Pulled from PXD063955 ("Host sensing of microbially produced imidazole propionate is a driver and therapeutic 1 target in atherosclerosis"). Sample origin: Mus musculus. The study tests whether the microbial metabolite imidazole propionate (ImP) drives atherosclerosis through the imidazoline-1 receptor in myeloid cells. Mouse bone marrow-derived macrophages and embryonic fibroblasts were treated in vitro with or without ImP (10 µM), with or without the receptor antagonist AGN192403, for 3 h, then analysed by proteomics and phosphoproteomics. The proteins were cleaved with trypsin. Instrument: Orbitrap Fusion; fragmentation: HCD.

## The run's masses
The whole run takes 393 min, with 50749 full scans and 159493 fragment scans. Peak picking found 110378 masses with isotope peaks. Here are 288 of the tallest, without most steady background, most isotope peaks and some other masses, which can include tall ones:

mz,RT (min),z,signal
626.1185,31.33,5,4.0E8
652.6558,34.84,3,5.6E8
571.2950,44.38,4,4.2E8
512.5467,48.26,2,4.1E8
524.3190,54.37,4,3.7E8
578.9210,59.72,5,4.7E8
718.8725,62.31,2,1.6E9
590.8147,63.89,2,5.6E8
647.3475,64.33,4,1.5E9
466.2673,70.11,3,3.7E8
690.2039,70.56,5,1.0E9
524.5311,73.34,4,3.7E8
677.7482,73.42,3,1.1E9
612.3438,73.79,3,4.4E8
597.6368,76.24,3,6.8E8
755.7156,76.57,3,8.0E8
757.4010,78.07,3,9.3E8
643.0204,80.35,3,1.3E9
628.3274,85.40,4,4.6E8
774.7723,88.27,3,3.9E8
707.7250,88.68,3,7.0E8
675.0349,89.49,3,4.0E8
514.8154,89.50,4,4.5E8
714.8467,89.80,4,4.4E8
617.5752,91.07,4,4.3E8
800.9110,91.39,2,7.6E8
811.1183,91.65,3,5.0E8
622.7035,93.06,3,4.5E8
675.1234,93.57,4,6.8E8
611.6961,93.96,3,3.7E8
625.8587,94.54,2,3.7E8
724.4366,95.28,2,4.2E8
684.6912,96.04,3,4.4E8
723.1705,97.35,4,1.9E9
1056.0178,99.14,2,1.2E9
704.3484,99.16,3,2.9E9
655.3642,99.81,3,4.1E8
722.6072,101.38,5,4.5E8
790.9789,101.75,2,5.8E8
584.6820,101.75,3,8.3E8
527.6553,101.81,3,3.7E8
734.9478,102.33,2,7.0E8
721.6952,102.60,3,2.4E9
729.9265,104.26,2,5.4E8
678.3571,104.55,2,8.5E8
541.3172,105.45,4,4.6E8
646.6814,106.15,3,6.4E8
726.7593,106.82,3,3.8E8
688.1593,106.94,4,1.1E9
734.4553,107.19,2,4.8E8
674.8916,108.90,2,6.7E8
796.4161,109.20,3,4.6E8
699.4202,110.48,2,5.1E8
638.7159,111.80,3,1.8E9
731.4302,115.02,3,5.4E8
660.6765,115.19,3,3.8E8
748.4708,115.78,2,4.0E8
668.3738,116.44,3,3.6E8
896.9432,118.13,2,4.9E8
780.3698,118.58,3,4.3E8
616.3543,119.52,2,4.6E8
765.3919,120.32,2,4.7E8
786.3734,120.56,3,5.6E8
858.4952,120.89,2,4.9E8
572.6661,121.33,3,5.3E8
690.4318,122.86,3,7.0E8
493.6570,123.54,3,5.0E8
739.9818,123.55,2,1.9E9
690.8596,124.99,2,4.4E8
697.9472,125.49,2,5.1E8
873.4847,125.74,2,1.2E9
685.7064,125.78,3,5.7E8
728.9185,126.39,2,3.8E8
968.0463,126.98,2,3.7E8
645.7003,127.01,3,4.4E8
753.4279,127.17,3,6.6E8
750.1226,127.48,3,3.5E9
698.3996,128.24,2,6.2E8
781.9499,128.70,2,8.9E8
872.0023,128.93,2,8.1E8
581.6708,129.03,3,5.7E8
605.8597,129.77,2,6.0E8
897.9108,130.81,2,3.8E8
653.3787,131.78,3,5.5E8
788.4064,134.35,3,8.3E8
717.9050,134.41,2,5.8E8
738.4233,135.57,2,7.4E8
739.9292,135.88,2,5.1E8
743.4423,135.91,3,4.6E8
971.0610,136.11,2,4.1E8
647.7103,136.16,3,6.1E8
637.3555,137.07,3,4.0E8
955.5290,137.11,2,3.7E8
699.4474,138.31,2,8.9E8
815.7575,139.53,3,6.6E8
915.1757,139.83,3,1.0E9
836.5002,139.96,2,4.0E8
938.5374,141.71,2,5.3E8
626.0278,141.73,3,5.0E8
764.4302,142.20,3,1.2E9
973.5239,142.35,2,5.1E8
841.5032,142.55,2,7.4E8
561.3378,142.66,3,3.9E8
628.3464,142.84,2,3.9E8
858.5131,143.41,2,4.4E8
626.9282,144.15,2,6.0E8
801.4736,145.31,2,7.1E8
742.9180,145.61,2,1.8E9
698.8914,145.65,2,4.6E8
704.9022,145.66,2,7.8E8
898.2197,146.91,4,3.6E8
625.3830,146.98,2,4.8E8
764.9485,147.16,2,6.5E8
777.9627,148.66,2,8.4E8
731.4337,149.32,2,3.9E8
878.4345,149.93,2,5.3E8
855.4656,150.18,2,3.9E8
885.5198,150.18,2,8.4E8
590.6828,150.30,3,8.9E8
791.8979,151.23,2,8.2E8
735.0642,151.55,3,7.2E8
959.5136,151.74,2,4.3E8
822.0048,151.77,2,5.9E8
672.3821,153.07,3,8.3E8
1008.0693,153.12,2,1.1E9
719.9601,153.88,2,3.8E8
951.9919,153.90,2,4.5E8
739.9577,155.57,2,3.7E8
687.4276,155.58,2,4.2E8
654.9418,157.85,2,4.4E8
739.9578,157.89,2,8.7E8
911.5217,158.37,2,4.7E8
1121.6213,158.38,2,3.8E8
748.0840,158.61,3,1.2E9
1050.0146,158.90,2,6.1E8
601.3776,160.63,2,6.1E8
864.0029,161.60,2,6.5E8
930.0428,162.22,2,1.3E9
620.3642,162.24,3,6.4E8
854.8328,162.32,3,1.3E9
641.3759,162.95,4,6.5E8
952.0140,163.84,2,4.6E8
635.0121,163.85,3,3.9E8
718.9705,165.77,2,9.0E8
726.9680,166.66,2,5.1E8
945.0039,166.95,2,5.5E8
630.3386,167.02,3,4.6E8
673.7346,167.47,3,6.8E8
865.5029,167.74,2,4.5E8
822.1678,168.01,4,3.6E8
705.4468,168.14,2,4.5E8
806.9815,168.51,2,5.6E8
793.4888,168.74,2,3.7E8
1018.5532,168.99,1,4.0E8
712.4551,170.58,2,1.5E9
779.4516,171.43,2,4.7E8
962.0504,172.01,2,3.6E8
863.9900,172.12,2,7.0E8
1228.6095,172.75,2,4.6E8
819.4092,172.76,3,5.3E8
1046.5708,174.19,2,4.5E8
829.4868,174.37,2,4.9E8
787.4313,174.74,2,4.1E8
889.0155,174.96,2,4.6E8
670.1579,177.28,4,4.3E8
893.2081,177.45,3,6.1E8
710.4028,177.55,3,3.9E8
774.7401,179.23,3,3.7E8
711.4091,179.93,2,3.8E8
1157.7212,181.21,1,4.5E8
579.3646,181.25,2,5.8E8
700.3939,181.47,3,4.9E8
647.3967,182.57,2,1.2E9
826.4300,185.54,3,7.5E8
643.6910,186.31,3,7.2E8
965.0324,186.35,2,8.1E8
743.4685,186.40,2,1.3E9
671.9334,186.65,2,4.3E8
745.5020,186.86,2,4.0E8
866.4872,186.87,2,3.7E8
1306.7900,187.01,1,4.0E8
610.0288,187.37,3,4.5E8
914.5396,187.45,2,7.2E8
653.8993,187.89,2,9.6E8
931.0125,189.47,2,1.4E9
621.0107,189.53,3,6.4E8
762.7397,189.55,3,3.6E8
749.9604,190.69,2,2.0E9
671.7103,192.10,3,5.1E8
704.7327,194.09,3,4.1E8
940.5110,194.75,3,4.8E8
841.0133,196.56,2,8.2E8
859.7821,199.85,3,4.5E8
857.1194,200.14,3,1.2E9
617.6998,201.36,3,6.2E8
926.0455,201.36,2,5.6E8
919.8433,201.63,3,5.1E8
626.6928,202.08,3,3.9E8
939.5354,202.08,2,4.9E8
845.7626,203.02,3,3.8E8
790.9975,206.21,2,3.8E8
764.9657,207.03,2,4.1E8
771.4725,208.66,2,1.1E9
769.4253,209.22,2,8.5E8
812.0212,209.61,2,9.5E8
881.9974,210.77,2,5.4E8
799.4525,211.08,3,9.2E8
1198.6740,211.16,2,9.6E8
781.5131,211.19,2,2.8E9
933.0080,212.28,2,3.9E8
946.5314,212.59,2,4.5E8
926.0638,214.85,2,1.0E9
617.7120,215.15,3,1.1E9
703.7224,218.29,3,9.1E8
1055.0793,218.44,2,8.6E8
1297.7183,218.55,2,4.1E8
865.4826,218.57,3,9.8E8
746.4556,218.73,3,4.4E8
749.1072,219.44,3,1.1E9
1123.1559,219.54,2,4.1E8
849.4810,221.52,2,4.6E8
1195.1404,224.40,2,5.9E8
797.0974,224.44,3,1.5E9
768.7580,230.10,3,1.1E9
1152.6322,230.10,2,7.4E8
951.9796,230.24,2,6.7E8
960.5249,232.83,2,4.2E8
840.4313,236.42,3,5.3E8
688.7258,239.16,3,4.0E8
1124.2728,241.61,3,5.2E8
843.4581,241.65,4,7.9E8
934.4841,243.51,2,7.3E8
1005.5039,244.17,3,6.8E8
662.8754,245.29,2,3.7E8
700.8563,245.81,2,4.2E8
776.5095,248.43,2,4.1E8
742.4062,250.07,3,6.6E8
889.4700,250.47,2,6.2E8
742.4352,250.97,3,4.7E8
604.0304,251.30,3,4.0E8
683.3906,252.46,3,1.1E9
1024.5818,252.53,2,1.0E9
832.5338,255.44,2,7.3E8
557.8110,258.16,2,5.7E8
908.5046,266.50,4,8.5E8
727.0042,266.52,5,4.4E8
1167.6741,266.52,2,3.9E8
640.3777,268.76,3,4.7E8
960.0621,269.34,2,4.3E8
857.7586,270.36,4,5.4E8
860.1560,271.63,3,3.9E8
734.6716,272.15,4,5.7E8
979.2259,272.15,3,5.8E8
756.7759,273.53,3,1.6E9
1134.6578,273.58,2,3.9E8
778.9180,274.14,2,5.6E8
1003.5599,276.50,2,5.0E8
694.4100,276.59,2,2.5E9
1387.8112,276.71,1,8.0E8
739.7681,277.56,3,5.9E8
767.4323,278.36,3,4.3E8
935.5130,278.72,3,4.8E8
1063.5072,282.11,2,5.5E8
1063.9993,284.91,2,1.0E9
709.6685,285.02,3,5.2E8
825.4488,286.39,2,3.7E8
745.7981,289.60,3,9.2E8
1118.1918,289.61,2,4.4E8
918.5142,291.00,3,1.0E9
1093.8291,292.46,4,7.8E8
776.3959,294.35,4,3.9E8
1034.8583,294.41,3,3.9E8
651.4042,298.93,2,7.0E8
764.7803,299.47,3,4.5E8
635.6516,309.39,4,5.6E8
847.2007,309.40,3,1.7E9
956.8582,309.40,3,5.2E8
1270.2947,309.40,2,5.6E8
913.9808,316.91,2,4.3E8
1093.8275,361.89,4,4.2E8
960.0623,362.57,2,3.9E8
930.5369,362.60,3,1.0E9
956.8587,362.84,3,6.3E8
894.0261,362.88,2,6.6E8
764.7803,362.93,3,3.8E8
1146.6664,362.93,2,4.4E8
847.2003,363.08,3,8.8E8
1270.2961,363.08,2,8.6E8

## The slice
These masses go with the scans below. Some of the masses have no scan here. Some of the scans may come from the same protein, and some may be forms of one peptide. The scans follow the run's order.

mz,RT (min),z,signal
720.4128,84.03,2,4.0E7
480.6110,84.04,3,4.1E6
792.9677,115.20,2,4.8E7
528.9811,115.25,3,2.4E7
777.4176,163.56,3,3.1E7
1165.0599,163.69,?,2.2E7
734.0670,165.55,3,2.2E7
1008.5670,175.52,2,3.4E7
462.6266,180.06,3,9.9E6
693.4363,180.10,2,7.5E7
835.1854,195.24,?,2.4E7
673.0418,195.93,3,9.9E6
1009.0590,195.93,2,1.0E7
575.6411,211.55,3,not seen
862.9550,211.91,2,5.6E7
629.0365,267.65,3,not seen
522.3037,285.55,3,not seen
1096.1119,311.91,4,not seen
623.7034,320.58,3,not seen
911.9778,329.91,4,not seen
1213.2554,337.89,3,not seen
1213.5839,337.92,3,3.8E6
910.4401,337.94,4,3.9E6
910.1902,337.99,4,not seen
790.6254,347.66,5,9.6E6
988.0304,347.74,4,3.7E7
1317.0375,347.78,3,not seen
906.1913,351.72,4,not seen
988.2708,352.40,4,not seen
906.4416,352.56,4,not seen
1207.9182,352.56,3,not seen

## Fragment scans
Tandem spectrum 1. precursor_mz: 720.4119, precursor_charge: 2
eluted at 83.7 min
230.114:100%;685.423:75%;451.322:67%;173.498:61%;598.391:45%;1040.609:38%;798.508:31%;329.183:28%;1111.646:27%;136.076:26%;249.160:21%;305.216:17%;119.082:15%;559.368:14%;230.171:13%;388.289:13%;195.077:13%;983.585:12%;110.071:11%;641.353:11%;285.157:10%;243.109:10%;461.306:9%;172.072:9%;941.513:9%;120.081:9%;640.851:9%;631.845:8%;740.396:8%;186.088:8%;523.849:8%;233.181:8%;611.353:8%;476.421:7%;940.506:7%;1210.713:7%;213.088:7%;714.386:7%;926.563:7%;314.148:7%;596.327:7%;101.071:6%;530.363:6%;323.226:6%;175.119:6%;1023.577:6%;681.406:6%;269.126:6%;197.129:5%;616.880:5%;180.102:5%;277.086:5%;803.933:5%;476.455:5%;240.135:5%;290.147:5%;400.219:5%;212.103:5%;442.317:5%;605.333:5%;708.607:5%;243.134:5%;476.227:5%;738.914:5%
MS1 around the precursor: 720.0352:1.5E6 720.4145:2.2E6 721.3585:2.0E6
Candidates:
- TQVAGGQLSFK[+304.2071], 0.99
From: Ran GTPase-activating protein 1 (Rangap1, P46061)
Labelled peaks:
- 451.322: y1
- 598.391: y2
- 685.423: y3
- 798.508: y4
- 926.563: y5
- 983.585: y6
- 1040.609: y7
- 1111.646: y8
- 1210.713: y9
- 230.114: b2
- 329.183: b3
- 400.219: b4
- 1023.577: y7-NH3
- 212.103: b2-H2O
- 213.088: b2-NH3
- 186.088: int(GQ)
- 243.109: int(GGQ)
- 285.157: int(VAGG)
- 314.148: int(AGGQ)
- 101.071: Imm-Q
- 120.081: Imm-F
- 305.216: intact tag

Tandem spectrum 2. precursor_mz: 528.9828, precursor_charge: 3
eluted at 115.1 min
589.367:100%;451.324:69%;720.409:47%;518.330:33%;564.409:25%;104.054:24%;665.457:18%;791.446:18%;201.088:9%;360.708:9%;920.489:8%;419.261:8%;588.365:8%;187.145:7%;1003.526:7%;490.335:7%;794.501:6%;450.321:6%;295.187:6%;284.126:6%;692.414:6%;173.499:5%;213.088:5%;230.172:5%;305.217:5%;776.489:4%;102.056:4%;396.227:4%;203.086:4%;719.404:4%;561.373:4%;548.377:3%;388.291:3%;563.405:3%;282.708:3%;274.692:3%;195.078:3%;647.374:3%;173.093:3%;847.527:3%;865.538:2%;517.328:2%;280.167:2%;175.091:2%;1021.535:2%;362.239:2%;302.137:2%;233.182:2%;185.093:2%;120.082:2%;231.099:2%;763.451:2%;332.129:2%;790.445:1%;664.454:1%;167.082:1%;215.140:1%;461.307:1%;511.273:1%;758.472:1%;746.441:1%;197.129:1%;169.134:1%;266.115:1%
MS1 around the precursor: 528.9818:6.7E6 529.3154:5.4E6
Candidates:
- [+304.2071]-GGVAMAETLK[+304.2071], 0.99
From: Ran GTPase-activating protein 1 (Rangap1, P46061)
Labelled peaks:
- 451.324: y1
- 564.409: y2
- 282.708: y2²⁺
- 665.457: y3
- 794.501: y4
- 865.538: y5
- 362.239: b1
- 419.261: b2
- 518.330: b3
- 589.367: b4
- 720.409: b5
- 791.446: b6
- 920.489: b7
- 1021.535: b8
- 776.489: y4-H2O
- 847.527: y5-H2O
- 1003.526: b8-H2O
- 490.335: a3
- 561.373: a4
- 692.414: a5
- 763.451: a6
- 173.093: int(AE-CO)
- 175.091: int(AM-CO)
- 187.145: int(TL-CO)
- 197.129: int(TL-H2O)
- 201.088: int(AE)
- 203.086: int(AM)
- 213.088: int(ET-H2O)
- 215.140: int(TL)
- 231.099: int(ET)
- 284.126: int(AET-H2O)
- 302.137: int(AET)
- 332.129: int(MAE)
- 102.056: Imm-E
- 104.054: Imm-M
- 305.217: intact tag

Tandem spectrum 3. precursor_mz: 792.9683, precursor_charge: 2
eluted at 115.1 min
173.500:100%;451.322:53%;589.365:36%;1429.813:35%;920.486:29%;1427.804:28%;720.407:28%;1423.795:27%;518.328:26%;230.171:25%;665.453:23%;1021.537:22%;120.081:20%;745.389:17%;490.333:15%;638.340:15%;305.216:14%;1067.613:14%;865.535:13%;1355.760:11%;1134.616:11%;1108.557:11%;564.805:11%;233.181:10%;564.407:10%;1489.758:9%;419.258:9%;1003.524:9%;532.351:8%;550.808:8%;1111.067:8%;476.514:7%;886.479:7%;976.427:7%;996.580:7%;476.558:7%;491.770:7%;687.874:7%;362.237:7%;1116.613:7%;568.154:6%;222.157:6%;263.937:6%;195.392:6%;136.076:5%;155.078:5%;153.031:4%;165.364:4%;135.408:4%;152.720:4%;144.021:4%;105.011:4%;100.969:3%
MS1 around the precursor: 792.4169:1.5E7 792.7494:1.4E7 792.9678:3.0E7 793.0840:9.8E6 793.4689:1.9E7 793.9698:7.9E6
The same neutral mass as scan 2, at another charge and at about the same time. Recurring here: scan 2's b4, b5, b7, b8, y1, y2, y3 and y5.
Candidates:
- [+304.2071]-GGVAMAETLK[+304.2071], 0.99
From: Ran GTPase-activating protein 1 (Rangap1, P46061)
Labelled peaks:
- 451.322: y1
- 564.407: y2
- 665.453: y3
- 865.535: y5
- 996.580: y6
- 1067.613: y7
- 362.237: b1
- 419.258: b2
- 518.328: b3
- 589.365: b4
- 720.407: b5
- 920.486: b7
- 1021.537: b8
- 1134.616: b9
- 1003.524: b8-H2O
- 1116.613: b9-H2O
- 490.333: a3
- 305.216: intact tag

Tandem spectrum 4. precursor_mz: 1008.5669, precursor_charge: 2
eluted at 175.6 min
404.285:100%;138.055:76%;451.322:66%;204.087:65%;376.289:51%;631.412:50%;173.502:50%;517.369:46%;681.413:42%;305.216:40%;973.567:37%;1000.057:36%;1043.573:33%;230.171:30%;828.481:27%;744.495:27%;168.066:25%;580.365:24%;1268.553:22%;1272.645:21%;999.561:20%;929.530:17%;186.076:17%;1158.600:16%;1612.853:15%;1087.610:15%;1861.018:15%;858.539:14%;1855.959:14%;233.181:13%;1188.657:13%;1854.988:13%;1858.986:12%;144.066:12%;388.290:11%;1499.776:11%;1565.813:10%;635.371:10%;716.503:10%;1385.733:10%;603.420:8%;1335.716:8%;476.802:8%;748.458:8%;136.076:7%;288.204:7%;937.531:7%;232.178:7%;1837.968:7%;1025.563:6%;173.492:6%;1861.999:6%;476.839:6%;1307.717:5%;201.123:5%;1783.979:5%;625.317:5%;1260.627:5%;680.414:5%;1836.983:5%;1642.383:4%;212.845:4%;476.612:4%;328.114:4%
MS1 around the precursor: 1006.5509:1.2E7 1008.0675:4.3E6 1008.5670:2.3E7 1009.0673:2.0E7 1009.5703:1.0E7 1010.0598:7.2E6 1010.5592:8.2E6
Candidates:
- [+304.2071]-VINLNDNTFTEK[+304.2071], 0.99
From: Ran GTPase-activating protein 1 (Rangap1, P46061)
Labelled peaks:
- 451.322: y1
- 580.365: y2
- 681.413: y3
- 828.481: y4
- 929.530: y5
- 1043.573: y6
- 1158.600: y7
- 1272.645: y8
- 1385.733: y9
- 1499.776: y10
- 1612.853: y11
- 404.285: b1
- 517.369: b2
- 631.412: b3
- 744.495: b4
- 858.539: b5
- 973.567: b6
- 1087.610: b7
- 1188.657: b8
- 1335.716: b9
- 1565.813: b11
- 1025.563: y6-H2O
- 376.289: a1
- 603.420: a3
- 716.503: a4
- 999.561: precursor-H2O²⁺
- 1000.057: precursor-NH3²⁺
- 305.216: intact tag

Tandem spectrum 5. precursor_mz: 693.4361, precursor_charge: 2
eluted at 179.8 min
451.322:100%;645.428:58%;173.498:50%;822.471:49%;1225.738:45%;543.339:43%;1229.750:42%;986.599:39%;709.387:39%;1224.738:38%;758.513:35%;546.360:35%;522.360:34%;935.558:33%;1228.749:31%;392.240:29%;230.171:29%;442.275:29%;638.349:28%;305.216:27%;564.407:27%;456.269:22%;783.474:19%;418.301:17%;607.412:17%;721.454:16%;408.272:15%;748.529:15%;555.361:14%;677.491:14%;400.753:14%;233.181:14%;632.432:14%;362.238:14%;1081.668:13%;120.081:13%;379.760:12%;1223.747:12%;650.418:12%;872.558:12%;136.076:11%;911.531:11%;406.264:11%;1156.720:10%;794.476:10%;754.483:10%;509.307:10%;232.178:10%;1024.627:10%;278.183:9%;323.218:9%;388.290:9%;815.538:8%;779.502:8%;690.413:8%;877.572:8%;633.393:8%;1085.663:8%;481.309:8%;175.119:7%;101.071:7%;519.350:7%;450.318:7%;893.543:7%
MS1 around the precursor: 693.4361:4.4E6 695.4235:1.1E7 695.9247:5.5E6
Candidates:
- [+304.2071]-GFEALLK[+304.2071], 0.99
From: Ran GTPase-activating protein 1 (Rangap1, P46061) (or a close relative)
Labelled peaks:
- 451.322: y1
- 564.407: y2
- 677.491: y3
- 748.529: y4
- 877.572: y5
- 362.238: b1
- 509.307: b2
- 638.349: b3
- 709.387: b4
- 822.471: b5
- 935.558: b6
- 481.309: a2
- 794.476: a5
- 120.081: Imm-F
- 305.216: intact tag

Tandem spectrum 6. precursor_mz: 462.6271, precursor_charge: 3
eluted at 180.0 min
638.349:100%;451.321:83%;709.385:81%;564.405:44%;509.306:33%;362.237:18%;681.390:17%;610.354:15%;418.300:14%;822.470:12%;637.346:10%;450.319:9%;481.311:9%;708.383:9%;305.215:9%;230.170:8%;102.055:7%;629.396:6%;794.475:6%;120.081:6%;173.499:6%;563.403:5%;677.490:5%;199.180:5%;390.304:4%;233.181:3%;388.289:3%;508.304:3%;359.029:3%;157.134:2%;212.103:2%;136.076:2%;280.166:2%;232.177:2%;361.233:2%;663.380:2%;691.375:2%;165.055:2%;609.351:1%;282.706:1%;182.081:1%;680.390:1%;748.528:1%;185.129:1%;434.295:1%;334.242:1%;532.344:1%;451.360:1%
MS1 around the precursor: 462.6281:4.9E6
The same neutral mass as scan 5, in a different charge state and at about the same time. Shared peaks include that scan's b2, b3, b4, b5, y1, y2, y3 and y4.
Candidates:
- [+304.2071]-GFEALLK[+304.2071], 0.99
From: Ran GTPase-activating protein 1 (Rangap1, P46061) (or a close relative)
Labelled peaks:
- 451.321: y1
- 564.405: y2
- 282.706: y2²⁺
- 677.490: y3
- 748.528: y4
- 362.237: b1
- 509.306: b2
- 638.349: b3
- 709.385: b4
- 822.470: b5
- 434.295: y1-NH3
- 691.375: b4-H2O
- 334.242: a1
- 481.311: a2
- 610.354: a3
- 681.390: a4
- 794.475: a5
- 157.134: int(AL-CO)
- 185.129: int(AL)
- 102.055: Imm-E
- 120.081: Imm-F
- 305.215: intact tag

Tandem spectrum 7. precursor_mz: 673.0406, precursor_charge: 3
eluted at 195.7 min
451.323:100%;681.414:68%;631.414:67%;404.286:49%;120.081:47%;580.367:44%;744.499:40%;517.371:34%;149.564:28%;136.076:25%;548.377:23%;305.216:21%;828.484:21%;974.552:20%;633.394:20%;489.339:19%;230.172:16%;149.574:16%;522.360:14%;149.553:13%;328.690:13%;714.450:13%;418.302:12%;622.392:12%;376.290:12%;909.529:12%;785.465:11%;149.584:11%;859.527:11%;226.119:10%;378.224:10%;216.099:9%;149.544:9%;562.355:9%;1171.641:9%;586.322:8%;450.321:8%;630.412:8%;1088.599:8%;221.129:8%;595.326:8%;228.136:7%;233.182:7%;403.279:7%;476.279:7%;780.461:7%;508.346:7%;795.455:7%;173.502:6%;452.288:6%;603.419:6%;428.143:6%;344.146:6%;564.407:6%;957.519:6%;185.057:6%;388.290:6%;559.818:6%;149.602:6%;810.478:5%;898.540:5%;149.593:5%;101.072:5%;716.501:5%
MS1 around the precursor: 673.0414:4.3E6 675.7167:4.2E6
Relative to scan 4, the neutral mass is about 0.98 Da heavier. The peaks in common include scan 4's b1, b2, b3, b4, y1, y2, y3 and y4. Shifted by that mass: that scan's b5 to 859.527, b6 to 974.552, b7 to 1088.599.
Candidates:
- [+304.2071]-VINLN[+0.9840]DNTFTEK[+304.2071], 0.99
From: Ran GTPase-activating protein 1 (Rangap1, P46061)
Labelled peaks:
- 451.323: y1
- 580.367: y2
- 681.414: y3
- 828.484: y4
- 404.286: b1
- 517.371: b2
- 631.414: b3
- 744.499: b4
- 859.527: b5
- 974.552: b6
- 1088.599: b7
- 562.355: y2-H2O
- 810.478: y4-H2O
- 957.519: b6-NH3
- 1171.641: b8-H2O
- 376.290: a1
- 603.419: a3
- 716.501: a4
- 216.099: int(NT)
- 228.136: int(IN)
- 344.146: int(LN[+0.9840]D)
- 120.081: Imm-F
- 305.216: intact tag

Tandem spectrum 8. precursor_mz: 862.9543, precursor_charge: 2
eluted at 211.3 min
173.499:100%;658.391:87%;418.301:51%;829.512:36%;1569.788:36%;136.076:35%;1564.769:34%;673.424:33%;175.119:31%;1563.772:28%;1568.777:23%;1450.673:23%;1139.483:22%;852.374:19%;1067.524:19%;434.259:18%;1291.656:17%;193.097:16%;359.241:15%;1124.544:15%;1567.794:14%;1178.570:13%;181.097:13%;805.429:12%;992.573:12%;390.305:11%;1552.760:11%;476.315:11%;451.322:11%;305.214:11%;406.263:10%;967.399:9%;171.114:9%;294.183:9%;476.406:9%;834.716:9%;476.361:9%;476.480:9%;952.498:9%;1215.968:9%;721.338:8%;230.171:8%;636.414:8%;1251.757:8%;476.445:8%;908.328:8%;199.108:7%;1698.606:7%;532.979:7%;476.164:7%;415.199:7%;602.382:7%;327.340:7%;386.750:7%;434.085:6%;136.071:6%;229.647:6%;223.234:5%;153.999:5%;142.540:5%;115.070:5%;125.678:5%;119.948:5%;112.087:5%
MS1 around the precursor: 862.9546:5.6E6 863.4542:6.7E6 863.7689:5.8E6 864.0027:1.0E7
Candidates:
- [+304.2071]-EIEEFDGLEALR, 0.99
From: Ran GTPase-activating protein 1 (Rangap1, P46061)
Labelled peaks:
- 175.119: y1
- 359.241: y3
- 658.391: y6
- 1178.570: y10
- 1291.656: y11
- 434.259: b1
- 805.429: b4
- 952.498: b5
- 1067.524: b6
- 1124.544: b7
- 406.263: a1
- 112.087: Imm-R-NH3
- 305.214: intact tag

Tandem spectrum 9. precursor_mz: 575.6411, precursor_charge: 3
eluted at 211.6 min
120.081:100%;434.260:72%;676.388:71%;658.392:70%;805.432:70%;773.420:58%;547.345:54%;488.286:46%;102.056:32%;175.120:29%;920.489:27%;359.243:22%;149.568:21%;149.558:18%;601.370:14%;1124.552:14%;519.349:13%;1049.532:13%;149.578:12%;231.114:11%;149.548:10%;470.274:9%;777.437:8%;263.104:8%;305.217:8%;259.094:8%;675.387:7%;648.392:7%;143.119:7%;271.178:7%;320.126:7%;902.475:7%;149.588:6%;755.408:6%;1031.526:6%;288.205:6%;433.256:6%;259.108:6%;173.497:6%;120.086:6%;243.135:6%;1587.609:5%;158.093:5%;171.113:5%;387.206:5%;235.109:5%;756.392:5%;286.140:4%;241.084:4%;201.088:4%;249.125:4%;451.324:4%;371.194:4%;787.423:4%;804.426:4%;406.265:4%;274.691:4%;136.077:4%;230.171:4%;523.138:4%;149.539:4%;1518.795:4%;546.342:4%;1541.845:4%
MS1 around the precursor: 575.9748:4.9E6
The same neutral mass as scan 8, at another charge and at about the same time. Shared peaks include that scan's b1, b4, b7, y1, y3 and y6.
Candidates:
- [+304.2071]-EIEEFDGLEALR, 0.99
From: Ran GTPase-activating protein 1 (Rangap1, P46061)
Labelled peaks:
- 175.120: y1
- 288.205: y2
- 359.243: y3
- 488.286: y4
- 601.370: y5
- 658.392: y6
- 773.420: y7
- 920.489: y8
- 1049.532: y9
- 434.260: b1
- 547.345: b2
- 676.388: b3
- 805.432: b4
- 1124.552: b7
- 158.093: y1-NH3
- 271.178: y2-NH3
- 470.274: y4-H2O
- 755.408: y7-H2O
- 756.392: y7-NH3
- 902.475: y8-H2O
- 1031.526: y9-H2O
- 787.423: b4-H2O
- 406.265: a1
- 519.349: a2
- 648.392: a3
- 777.437: a4
- 143.119: int(GL-CO)
- 171.113: int(GL)
- 201.088: int(EA)
- 235.109: int(FD-CO)
- 241.084: int(EE-H2O)
- 243.135: int(IE)
- 259.094: int(EE)
- 263.104: int(FD)
- 286.140: int(DGL)
- 320.126: int(FDG)
- 371.194: int(GLEA)
- 102.056: Imm-E
- 120.081: Imm-F
- 305.217: intact tag

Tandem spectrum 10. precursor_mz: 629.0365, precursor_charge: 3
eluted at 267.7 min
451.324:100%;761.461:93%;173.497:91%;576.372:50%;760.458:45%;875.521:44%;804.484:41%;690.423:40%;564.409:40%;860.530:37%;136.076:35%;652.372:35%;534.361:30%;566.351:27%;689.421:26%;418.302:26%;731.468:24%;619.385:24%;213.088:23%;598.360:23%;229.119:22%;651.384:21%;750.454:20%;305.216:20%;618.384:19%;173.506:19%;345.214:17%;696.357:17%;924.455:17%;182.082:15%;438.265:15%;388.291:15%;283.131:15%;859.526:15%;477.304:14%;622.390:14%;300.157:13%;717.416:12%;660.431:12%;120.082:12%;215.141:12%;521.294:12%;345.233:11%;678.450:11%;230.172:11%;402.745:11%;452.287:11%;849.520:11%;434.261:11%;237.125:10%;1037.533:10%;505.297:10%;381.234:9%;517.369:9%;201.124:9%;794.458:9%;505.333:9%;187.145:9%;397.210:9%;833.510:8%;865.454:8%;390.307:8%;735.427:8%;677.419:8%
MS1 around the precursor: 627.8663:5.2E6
Candidates:
- [+304.2071]-TAVLDAIDALM[+15.9949]K[+304.2071], 0.99
From: Ran GTPase-activating protein 1 (Rangap1, P46061)
Labelled peaks:
- 451.324: y1
- 598.360: y2
- 477.304: b2
- 576.372: b3
- 804.484: b5
- 875.521: b6
- 534.361: y2-CH4SO
- 833.510: y5-CH4SO
- 305.216: intact tag

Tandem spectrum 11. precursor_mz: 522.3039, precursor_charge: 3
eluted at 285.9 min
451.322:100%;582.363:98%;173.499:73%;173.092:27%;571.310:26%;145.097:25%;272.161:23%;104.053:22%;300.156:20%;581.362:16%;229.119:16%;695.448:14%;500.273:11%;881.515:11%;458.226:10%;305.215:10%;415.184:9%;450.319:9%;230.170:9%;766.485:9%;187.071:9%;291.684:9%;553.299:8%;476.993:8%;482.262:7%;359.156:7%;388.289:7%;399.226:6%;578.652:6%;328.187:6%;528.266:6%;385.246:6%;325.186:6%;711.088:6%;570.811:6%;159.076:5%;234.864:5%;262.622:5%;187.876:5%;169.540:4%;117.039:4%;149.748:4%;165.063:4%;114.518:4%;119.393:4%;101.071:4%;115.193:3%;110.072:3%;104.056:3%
Candidates:
- TAVLDAIDALMK[+304.2071], 0.99
From: Ran GTPase-activating protein 1 (Rangap1, P46061)
Labelled peaks:
- 451.322: y1
- 582.363: y2
- 291.684: y2²⁺
- 695.448: y3
- 766.485: y4
- 881.515: y5
- 173.092: b2
- 272.161: b3
- 385.246: b4
- 500.273: b5
- 571.310: b6
- 482.262: b5-H2O
- 553.299: b6-H2O
- 145.097: a2
- 159.076: int(DA-CO)
- 187.071: int(DA)
- 229.119: int(LD)
- 300.156: int(LDA)
- 328.187: int(VLD)
- 399.226: int(AVLD)
- 415.184: int(DAID)
- 104.053: Imm-M
- 305.215: intact tag

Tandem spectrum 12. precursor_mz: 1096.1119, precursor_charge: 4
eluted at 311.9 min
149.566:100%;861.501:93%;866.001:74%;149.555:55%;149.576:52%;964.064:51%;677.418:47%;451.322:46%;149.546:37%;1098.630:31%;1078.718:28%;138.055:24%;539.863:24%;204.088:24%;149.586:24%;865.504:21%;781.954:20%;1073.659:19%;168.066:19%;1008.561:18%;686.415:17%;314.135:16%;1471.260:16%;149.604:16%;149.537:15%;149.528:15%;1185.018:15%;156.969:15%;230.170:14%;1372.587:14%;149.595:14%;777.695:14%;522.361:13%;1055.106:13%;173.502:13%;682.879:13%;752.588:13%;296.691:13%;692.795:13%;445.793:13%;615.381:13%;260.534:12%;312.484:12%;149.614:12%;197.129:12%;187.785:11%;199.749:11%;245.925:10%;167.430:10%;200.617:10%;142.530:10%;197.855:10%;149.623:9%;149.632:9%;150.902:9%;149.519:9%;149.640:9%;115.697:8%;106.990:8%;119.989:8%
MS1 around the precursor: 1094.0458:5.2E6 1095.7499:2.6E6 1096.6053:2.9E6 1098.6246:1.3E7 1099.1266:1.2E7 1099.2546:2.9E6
Candidates:
- [+304.2071]-K[+304.2071]ILDPNSGEPAPVLSSPTPTDLSTFLSFPSPEK[+304.2071], 0.90
From: Ran GTPase-activating protein 1 (Rangap1, P46061)
Labelled peaks:
- 451.322: y1
- 677.418: y3
- 861.501: y5
- 1008.561: y6
- 1078.718: b4
- 539.863: b4²⁺
- 781.954: b9²⁺
- 866.001: b11²⁺
- 964.064: b13²⁺
- 1055.106: b15-H2O²⁺
- 1098.630: b16-H2O²⁺
- 314.135: int(PTD)

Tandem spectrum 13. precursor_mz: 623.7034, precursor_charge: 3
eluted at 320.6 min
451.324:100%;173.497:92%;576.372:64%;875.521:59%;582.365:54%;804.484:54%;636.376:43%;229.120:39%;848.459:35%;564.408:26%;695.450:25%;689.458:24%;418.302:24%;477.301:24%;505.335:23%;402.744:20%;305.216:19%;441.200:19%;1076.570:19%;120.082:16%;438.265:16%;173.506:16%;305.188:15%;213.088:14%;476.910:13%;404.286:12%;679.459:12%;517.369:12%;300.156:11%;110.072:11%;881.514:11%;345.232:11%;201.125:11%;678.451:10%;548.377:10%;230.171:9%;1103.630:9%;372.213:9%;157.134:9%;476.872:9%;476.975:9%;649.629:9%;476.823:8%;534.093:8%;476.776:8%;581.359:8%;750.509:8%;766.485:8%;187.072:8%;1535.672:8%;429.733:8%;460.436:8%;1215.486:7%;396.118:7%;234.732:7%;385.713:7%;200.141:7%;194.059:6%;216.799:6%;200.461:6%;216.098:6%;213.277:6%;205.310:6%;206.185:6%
Against scan 11, this peptide measures about 304.20 Da heavier. Shared peaks include that scan's y1, y2, y3, y4 and y5. Shifted by that mass: scan 11's b2 to 477.301, b3 to 576.372, b4 to 689.458, b5 to 804.484, b6 to 875.521.
Candidates:
- [+304.2071]-TAVLDAIDALMK[+304.2071], 0.99
From: Ran GTPase-activating protein 1 (Rangap1, P46061)
Labelled peaks:
- 451.324: y1
- 582.365: y2
- 695.450: y3
- 766.485: y4
- 881.514: y5
- 477.301: b2
- 576.372: b3
- 689.458: b4
- 804.484: b5
- 875.521: b6
- 1103.630: b8
- 548.377: a3
- 300.156: int(LDA)
- 305.216: intact tag

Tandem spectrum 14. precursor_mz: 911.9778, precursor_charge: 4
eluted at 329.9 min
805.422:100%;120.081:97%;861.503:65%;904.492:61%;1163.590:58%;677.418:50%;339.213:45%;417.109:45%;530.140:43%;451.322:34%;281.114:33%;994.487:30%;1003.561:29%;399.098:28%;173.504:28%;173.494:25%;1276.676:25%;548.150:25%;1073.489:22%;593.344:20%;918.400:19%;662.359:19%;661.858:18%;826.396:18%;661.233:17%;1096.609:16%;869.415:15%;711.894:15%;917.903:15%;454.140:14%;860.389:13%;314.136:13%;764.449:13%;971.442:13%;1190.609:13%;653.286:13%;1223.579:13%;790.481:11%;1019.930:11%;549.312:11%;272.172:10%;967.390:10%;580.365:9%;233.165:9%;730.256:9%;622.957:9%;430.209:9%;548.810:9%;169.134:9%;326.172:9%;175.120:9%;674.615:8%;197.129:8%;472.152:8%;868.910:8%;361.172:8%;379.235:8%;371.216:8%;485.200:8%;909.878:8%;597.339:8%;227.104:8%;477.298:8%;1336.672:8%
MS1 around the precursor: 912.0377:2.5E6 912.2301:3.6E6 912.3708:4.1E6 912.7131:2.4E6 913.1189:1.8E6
Compared with scan 12, this peptide measures about 736.54 Da lighter. The peaks in common include that scan's y1, y3 and y5.
Candidates:
- ILDPNSGEPAPVLSSPTPTDLSTFLSFPSPEK[+304.2071], 0.90
From: Ran GTPase-activating protein 1 (Rangap1, P46061)
Labelled peaks:
- 451.322: y1
- 580.365: y2
- 677.418: y3
- 339.213: y3²⁺
- 764.449: y4
- 861.503: y5
- 826.396: b8
- 994.487: b10
- 1190.609: b12
- 314.136: int(PTD)
- 326.172: int(LDP)
- 485.200: int(PNSGE)
- 120.081: Imm-F

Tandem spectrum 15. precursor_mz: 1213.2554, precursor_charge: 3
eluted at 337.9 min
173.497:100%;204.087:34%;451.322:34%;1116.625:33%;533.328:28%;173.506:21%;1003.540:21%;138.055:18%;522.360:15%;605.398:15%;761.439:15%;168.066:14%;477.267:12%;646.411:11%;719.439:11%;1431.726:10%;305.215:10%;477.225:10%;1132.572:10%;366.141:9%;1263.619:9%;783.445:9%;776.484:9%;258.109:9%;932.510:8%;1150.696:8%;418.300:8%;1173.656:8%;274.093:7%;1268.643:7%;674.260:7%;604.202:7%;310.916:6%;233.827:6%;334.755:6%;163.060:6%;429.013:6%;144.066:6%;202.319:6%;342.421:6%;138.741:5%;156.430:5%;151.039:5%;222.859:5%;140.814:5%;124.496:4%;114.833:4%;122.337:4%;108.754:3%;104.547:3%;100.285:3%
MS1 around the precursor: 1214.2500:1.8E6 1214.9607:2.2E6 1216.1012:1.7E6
Candidates:
- [+304.2071]-LDLN[+0.9840]GNALGEEGC[+57.0215]EQLQEVMDSFNM[+15.9949]AK[+304.2071], 0.98
From: Ran GTPase-activating protein 1 (Rangap1, P46061)
Labelled peaks:
- 451.322: y1
- 522.360: y2
- 783.445: y4
- 1132.572: y7
- 1263.619: y8
- 418.300: b1
- 533.328: b2
- 646.411: b3
- 761.439: b4
- 932.510: b6
- 1003.540: b7
- 1116.625: b8
- 1173.656: b9
- 1431.726: b11
- 605.398: y3-CH4SO
- 719.439: y4-CH4SO
- 305.215: intact tag

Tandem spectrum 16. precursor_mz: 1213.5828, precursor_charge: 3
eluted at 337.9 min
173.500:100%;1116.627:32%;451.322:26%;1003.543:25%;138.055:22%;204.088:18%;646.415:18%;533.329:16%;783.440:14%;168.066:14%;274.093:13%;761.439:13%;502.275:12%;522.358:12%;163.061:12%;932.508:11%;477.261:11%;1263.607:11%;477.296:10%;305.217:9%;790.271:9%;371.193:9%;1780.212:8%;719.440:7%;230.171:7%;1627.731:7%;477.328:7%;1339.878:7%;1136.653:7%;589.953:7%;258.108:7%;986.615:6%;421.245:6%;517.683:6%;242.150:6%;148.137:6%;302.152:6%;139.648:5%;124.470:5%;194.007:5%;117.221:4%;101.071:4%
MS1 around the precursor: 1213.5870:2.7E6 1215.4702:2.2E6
Candidates:
- [+304.2071]-LDLN[+0.9840]GNALGEEGC[+57.0215]EQLQEVMDSFNM[+15.9949]AK[+304.2071] picked at isotope +1, 0.90
From: Ran GTPase-activating protein 1 (Rangap1, P46061)
Labelled peaks:
- 451.322: y1
- 522.358: y2
- 783.440: y4
- 1263.607: y8
- 533.329: b2
- 646.415: b3
- 761.439: b4
- 932.508: b6
- 1003.543: b7
- 1116.627: b8
- 719.440: y4-CH4SO
- 242.150: int(ALG)
- 371.193: int(EQL)
- 101.071: Imm-Q
- 305.217: intact tag

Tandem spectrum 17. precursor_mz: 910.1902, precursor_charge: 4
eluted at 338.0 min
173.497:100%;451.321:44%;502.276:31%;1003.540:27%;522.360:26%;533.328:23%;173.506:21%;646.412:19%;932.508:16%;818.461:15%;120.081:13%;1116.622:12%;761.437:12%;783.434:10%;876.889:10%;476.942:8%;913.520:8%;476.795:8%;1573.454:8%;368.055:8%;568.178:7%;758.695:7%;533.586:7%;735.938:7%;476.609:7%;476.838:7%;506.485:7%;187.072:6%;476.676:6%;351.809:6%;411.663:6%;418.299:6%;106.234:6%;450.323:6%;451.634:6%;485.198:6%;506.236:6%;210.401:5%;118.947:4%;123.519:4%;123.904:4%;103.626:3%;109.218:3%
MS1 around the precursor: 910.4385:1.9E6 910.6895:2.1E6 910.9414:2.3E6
Same neutral mass as scan 15, in a different charge state and at about the same time. Shared peaks include that scan's b3, b4, b6, b7, b8, y1, y2 and y4.
Candidates:
- [+304.2071]-LDLN[+0.9840]GNALGEEGC[+57.0215]EQLQEVMDSFNM[+15.9949]AK[+304.2071], 0.80
- [+304.2071]-LDLN[+0.9840]GNALGEEGC[+57.0215]EQLQEVM[+15.9949]DSFNMAK[+304.2071], 0.10
From: Ran GTPase-activating protein 1 (Rangap1, P46061)
Labelled peaks for the leading candidate:
- 451.321: y1
- 522.360: y2
- 783.434: y4
- 418.299: b1
- 533.328: b2
- 646.412: b3
- 761.437: b4
- 818.461: b5
- 932.508: b6
- 1003.540: b7
- 1116.622: b8
- 187.072: int(GE)
- 120.081: Imm-F

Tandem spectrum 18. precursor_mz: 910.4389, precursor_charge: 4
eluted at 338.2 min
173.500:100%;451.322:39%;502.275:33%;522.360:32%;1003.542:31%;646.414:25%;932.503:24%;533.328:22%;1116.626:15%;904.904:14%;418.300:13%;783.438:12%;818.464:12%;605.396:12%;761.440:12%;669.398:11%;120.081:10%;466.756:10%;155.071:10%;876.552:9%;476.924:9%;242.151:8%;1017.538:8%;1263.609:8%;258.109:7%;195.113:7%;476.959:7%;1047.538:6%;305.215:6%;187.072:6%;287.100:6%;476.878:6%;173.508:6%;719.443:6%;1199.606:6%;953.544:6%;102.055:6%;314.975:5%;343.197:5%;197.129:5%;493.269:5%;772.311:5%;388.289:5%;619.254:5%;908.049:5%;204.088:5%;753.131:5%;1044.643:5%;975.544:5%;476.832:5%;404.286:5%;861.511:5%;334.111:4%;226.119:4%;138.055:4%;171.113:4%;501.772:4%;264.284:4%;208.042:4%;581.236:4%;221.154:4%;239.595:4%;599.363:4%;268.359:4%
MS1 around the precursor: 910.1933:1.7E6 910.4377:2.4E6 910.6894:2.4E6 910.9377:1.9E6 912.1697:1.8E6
Candidates:
- [+304.2071]-LDLN[+0.9840]GNALGEEGC[+57.0215]EQLQEVMDSFNM[+15.9949]AK[+304.2071] picked at isotope +1, 0.90
From: Ran GTPase-activating protein 1 (Rangap1, P46061)
Labelled peaks:
- 451.322: y1
- 522.360: y2
- 669.398: y3
- 783.438: y4
- 1017.538: y6
- 1263.609: y8
- 418.300: b1
- 533.328: b2
- 646.414: b3
- 761.440: b4
- 818.464: b5
- 932.503: b6
- 1003.542: b7
- 1116.626: b8
- 605.396: y3-CH4SO
- 719.443: y4-CH4SO
- 953.544: y6-CH4SO
- 1199.606: y8-CH4SO
- 975.544: a7
- 171.113: int(LG)
- 187.072: int(GE)
- 242.151: int(QL)
- 258.109: int(EQ)
- 287.100: int(N[+0.9840]GN)
- 334.111: int(MDS)
- 102.055: Imm-E
- 120.081: Imm-F
- 305.215: intact tag

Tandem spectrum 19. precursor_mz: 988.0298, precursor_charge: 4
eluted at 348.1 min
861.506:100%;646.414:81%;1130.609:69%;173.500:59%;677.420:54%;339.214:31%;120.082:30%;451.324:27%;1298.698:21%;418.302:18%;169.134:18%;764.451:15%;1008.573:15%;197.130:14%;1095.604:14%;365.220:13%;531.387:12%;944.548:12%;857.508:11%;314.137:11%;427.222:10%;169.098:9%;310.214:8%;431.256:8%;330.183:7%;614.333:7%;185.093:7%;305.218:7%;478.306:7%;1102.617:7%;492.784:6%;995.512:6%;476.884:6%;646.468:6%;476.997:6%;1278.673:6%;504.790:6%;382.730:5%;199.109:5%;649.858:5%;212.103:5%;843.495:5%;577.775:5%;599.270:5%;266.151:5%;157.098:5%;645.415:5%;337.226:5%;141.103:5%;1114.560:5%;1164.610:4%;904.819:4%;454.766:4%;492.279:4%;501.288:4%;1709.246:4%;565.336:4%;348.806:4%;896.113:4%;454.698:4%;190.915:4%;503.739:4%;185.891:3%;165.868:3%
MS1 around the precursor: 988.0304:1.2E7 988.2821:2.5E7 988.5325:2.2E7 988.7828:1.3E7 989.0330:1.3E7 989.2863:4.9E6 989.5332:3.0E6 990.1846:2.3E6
Compared with scan 14, the neutral mass is about 304.21 Da heavier. Recurring here: scan 14's y1, y3, y3²⁺, y4 and y5. Moved by the same mass: that scan's b8 to 1130.609, b10 to 1298.698.
Candidates:
- [+304.2071]-ILDPNSGEPAPVLSSPTPTDLSTFLSFPSPEK[+304.2071], 0.90
From: Ran GTPase-activating protein 1 (Rangap1, P46061)
Labelled peaks:
- 451.324: y1
- 677.420: y3
- 339.214: y3²⁺
- 764.451: y4
- 382.730: y4²⁺
- 861.506: y5
- 431.256: y5²⁺
- 1008.573: y6
- 504.790: y6²⁺
- 1095.604: y7
- 418.302: b1
- 531.387: b2
- 646.414: b3
- 857.508: b5
- 944.548: b6
- 1130.609: b8
- 1298.698: b10
- 843.495: y5-H2O
- 1102.617: a8
- 141.103: int(PA-CO)
- 157.098: int(SP-CO)
- 169.098: int(PA)
- 169.134: int(PV-CO)
- 185.093: int(SP)
- 197.130: int(PV)
- 199.109: int(PT)
- 212.103: int(PN)
- 266.151: int(PAP)
- 310.214: int(PVL)
- 314.137: int(PTD)
- 365.220: int(PAPV)
- 427.222: int(PTDL)
- 478.306: int(PAPVL)
- 565.336: int(PAPVLS)
- 120.082: Imm-F
- 305.218: intact tag

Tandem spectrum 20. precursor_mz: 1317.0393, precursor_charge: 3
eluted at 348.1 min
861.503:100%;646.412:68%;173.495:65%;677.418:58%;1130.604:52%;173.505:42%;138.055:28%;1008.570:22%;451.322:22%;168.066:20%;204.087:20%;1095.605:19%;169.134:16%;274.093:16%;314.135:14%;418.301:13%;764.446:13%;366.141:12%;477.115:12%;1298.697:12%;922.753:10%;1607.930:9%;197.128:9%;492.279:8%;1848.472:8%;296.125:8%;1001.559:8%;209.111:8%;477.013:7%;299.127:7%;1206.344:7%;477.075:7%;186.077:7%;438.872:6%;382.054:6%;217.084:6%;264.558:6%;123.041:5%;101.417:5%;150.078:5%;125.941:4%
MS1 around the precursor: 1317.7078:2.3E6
Same neutral mass as scan 19, in a different charge state and at about the same time. Shared peaks include scan 19's b8, b10, y1, y3, y4, y5, y6 and y7.
Candidates:
- [+304.2071]-ILDPNSGEPAPVLSSPTPTDLSTFLSFPSPEK[+304.2071], 0.90
From: Ran GTPase-activating protein 1 (Rangap1, P46061)
Labelled peaks:
- 451.322: y1
- 677.418: y3
- 764.446: y4
- 861.503: y5
- 1008.570: y6
- 1095.605: y7
- 418.301: b1
- 646.412: b3
- 1001.559: b7
- 1130.604: b8
- 1298.697: b10
- 169.134: int(PV-CO)
- 197.128: int(PV)
- 217.084: int(TD)
- 296.125: int(PTD-H2O)
- 314.135: int(PTD)

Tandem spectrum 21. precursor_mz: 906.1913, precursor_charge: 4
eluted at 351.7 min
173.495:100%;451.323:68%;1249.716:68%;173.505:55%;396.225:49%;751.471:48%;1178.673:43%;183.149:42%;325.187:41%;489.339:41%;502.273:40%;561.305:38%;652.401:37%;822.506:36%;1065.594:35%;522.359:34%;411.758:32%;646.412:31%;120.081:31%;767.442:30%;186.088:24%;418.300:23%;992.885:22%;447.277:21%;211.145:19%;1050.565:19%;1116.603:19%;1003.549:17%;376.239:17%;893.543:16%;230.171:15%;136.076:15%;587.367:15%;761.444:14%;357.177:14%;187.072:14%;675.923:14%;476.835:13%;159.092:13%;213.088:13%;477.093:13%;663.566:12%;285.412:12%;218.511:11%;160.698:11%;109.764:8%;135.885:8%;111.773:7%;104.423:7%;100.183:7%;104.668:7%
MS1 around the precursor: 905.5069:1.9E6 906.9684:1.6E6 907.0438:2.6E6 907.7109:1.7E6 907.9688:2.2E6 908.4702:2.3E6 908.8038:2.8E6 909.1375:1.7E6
Compared with scan 15, the neutral mass is about 16.01 Da lighter. Recurring here: that scan's b1, b3, b4, b7, y1 and y2. Moved by the same mass: scan 15's y4 to 767.442.
Candidates:
- [+304.2071]-LDLN[+0.9840]GNALGEEGC[+57.0215]EQLQEVMDSFNMAK[+304.2071], 0.85
- something else, 0.15
From: Ran GTPase-activating protein 1 (Rangap1, P46061)
Labelled peaks:
- 451.323: y1
- 522.359: y2
- 767.442: y4
- 418.300: b1
- 646.412: b3
- 761.444: b4
- 1003.549: b7
- 120.081: Imm-F

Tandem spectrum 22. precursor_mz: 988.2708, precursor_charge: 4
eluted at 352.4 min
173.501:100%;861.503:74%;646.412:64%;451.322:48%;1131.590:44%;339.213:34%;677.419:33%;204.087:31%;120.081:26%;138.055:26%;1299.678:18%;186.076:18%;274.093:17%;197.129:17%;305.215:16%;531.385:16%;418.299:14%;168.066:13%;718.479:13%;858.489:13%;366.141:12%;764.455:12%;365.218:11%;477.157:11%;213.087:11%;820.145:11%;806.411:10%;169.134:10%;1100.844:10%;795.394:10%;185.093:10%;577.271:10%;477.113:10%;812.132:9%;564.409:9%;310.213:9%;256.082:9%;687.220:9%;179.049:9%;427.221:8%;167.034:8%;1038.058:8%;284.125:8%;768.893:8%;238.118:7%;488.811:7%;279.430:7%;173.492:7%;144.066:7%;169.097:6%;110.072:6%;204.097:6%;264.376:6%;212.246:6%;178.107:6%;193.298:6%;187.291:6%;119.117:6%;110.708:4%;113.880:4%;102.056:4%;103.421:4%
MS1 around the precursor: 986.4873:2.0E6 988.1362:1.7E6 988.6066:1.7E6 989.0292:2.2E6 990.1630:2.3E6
Against scan 20, this peptide measures about 0.96 Da heavier. Shared peaks include that scan's b1, b3, y1, y3, y4 and y5. Shifted by that mass: scan 20's b10 to 1299.678.
Candidates:
- [+304.2071]-ILDPN[+0.9840]SGEPAPVLSSPTPTDLSTFLSFPSPEK[+304.2071], 0.85
- something else, 0.15
From: Ran GTPase-activating protein 1 (Rangap1, P46061)
Labelled peaks:
- 451.322: y1
- 677.419: y3
- 339.213: y3²⁺
- 764.455: y4
- 861.503: y5
- 418.299: b1
- 531.385: b2
- 646.412: b3
- 858.489: b5
- 1131.590: b8
- 1299.678: b10
- 169.097: int(PA)
- 169.134: int(PV-CO)
- 185.093: int(SP)
- 197.129: int(PV)
- 213.087: int(DP)
- 284.125: int(GEP)
- 310.213: int(PVL)
- 365.218: int(PAPV)
- 427.221: int(PTDL)
- 102.056: Imm-E
- 120.081: Imm-F
- 305.215: intact tag

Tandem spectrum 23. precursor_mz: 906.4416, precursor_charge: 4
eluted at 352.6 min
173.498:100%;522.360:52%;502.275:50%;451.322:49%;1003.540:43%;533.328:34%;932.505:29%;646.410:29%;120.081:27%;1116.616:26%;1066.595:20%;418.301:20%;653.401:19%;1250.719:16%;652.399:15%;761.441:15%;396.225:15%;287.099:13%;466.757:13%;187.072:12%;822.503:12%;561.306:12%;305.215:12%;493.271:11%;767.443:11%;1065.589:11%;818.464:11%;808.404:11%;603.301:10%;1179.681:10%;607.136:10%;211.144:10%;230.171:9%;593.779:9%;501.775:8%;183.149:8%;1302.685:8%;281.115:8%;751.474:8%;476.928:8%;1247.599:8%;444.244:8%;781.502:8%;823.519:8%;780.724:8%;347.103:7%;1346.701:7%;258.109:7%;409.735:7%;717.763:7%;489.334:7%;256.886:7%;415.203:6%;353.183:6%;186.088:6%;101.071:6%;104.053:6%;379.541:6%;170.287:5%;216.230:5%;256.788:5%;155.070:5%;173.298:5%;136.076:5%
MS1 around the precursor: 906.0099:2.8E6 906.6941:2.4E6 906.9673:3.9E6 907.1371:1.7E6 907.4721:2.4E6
Candidates:
- [+304.2071]-LDLN[+0.9840]GNALGEEGC[+57.0215]EQLQEVMDSFNMAK[+304.2071] picked at isotope +1, 0.90
From: Ran GTPase-activating protein 1 (Rangap1, P46061)
Labelled peaks:
- 451.322: y1
- 522.360: y2
- 653.401: y3
- 767.443: y4
- 1247.599: y8
- 418.301: b1
- 533.328: b2
- 646.410: b3
- 761.441: b4
- 818.464: b5
- 932.505: b6
- 1003.540: b7
- 1116.616: b8
- 1302.685: b10
- 186.088: int(NA)
- 187.072: int(GE)
- 258.109: int(EQ)
- 287.099: int(N[+0.9840]GN)
- 347.103: int(EGC[+57.0215])
- 101.071: Imm-Q
- 104.053: Imm-M
- 120.081: Imm-F
- 305.215: intact tag

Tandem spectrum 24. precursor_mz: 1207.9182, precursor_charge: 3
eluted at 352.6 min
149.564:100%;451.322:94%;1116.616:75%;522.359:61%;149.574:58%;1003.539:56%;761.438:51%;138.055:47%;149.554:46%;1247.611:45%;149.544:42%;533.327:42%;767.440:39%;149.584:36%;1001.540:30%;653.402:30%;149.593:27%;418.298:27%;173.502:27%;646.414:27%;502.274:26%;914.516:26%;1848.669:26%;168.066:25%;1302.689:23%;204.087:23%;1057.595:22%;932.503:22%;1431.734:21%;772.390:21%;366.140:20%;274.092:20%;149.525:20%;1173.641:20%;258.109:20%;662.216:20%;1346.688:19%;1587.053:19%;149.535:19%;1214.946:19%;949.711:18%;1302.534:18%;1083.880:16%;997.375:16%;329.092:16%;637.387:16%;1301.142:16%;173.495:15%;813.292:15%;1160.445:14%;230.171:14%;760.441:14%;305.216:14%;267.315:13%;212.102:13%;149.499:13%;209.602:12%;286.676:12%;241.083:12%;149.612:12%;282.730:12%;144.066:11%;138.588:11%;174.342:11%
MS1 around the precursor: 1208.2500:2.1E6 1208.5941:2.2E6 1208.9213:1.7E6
Same neutral mass as scan 21, in a different charge state. Recurring here: scan 21's b1, b3, b4, b7, y1, y2 and y4.
Candidates:
- [+304.2071]-LDLN[+0.9840]GNALGEEGC[+57.0215]EQLQEVMDSFNMAK[+304.2071], 0.98
From: Ran GTPase-activating protein 1 (Rangap1, P46061)
Labelled peaks:
- 451.322: y1
- 522.359: y2
- 653.402: y3
- 767.440: y4
- 914.516: y5
- 1001.540: y6
- 1247.611: y8
- 1346.688: y9
- 418.298: b1
- 533.327: b2
- 646.414: b3
- 761.438: b4
- 932.503: b6
- 1003.539: b7
- 1116.616: b8
- 1173.641: b9
- 1302.689: b10
- 1431.734: b11
- 258.109: int(EQ)
- 305.216: intact tag

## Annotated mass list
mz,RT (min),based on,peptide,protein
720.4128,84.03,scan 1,TQVAGGQLSFK[+304.2071],Rangap1
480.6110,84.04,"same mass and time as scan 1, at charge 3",TQVAGGQLSFK[+304.2071],Rangap1
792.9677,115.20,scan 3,[+304.2071]-GGVAMAETLK[+304.2071],Rangap1
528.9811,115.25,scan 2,[+304.2071]-GGVAMAETLK[+304.2071],Rangap1
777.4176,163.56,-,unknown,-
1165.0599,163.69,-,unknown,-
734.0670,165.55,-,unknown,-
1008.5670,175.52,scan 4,[+304.2071]-VINLNDNTFTEK[+304.2071],Rangap1
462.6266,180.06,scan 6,[+304.2071]-GFEALLK[+304.2071],Rangap1 (or a close relative)
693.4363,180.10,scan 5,[+304.2071]-GFEALLK[+304.2071],Rangap1 (or a close relative)
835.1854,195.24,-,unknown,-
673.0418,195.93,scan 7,[+304.2071]-VINLN[+0.9840]DNTFTEK[+304.2071],Rangap1
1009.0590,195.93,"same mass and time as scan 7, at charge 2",[+304.2071]-VINLN[+0.9840]DNTFTEK[+304.2071],Rangap1
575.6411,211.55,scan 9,[+304.2071]-EIEEFDGLEALR,Rangap1
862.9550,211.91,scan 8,[+304.2071]-EIEEFDGLEALR,Rangap1
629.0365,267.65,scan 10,[+304.2071]-TAVLDAIDALM[+15.9949]K[+304.2071],Rangap1
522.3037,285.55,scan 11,TAVLDAIDALMK[+304.2071],Rangap1
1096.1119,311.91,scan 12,[+304.2071]-K[+304.2071]ILDPNSGEPAPVLSSPTPTDLSTFLSFPSPEK[+304.2071],Rangap1
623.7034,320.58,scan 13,[+304.2071]-TAVLDAIDALMK[+304.2071],Rangap1
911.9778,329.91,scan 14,ILDPNSGEPAPVLSSPTPTDLSTFLSFPSPEK[+304.2071],Rangap1
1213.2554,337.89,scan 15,[+304.2071]-LDLN[+0.9840]GNALGEEGC[+57.0215]EQLQEVMDSFNM[+15.9949]AK[+304.2071],Rangap1
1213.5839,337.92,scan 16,[+304.2071]-LDLN[+0.9840]GNALGEEGC[+57.0215]EQLQEVMDSFNM[+15.9949]AK[+304.2071] picked at isotope +1,Rangap1
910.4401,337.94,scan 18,[+304.2071]-LDLN[+0.9840]GNALGEEGC[+57.0215]EQLQEVMDSFNM[+15.9949]AK[+304.2071] picked at isotope +1,Rangap1
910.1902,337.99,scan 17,[+304.2071]-LDLN[+0.9840]GNALGEEGC[+57.0215]EQLQEVMDSFNM[+15.9949]AK[+304.2071] (site uncertain),Rangap1
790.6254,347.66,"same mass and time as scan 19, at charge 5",[+304.2071]-ILDPNSGEPAPVLSSPTPTDLSTFLSFPSPEK[+304.2071],Rangap1
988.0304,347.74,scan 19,[+304.2071]-ILDPNSGEPAPVLSSPTPTDLSTFLSFPSPEK[+304.2071],Rangap1
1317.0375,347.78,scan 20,[+304.2071]-ILDPNSGEPAPVLSSPTPTDLSTFLSFPSPEK[+304.2071],Rangap1
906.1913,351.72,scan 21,[+304.2071]-LDLN[+0.9840]GNALGEEGC[+57.0215]EQLQEVMDSFNMAK[+304.2071],Rangap1
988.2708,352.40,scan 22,[+304.2071]-ILDPN[+0.9840]SGEPAPVLSSPTPTDLSTFLSFPSPEK[+304.2071],Rangap1
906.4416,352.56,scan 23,[+304.2071]-LDLN[+0.9840]GNALGEEGC[+57.0215]EQLQEVMDSFNMAK[+304.2071] picked at isotope +1,Rangap1
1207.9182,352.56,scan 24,[+304.2071]-LDLN[+0.9840]GNALGEEGC[+57.0215]EQLQEVMDSFNMAK[+304.2071],Rangap1

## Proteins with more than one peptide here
- Scans 1, 2, 3, 4, 5, 6, 7, 8, 9, 10, 11, 12, 13, 14, 15, 16, 17, 18, 19, 20, 21, 22, 23 and 24: 9 peptides of Ran GTPase-activating protein 1 (Rangap1, P46061). These scans cover residues 16-26, 44-55, 131-137, 240-261, 326-352, 415-447 and 490-501 of its 589 residues. 1 of the peptides could also come from a close relative.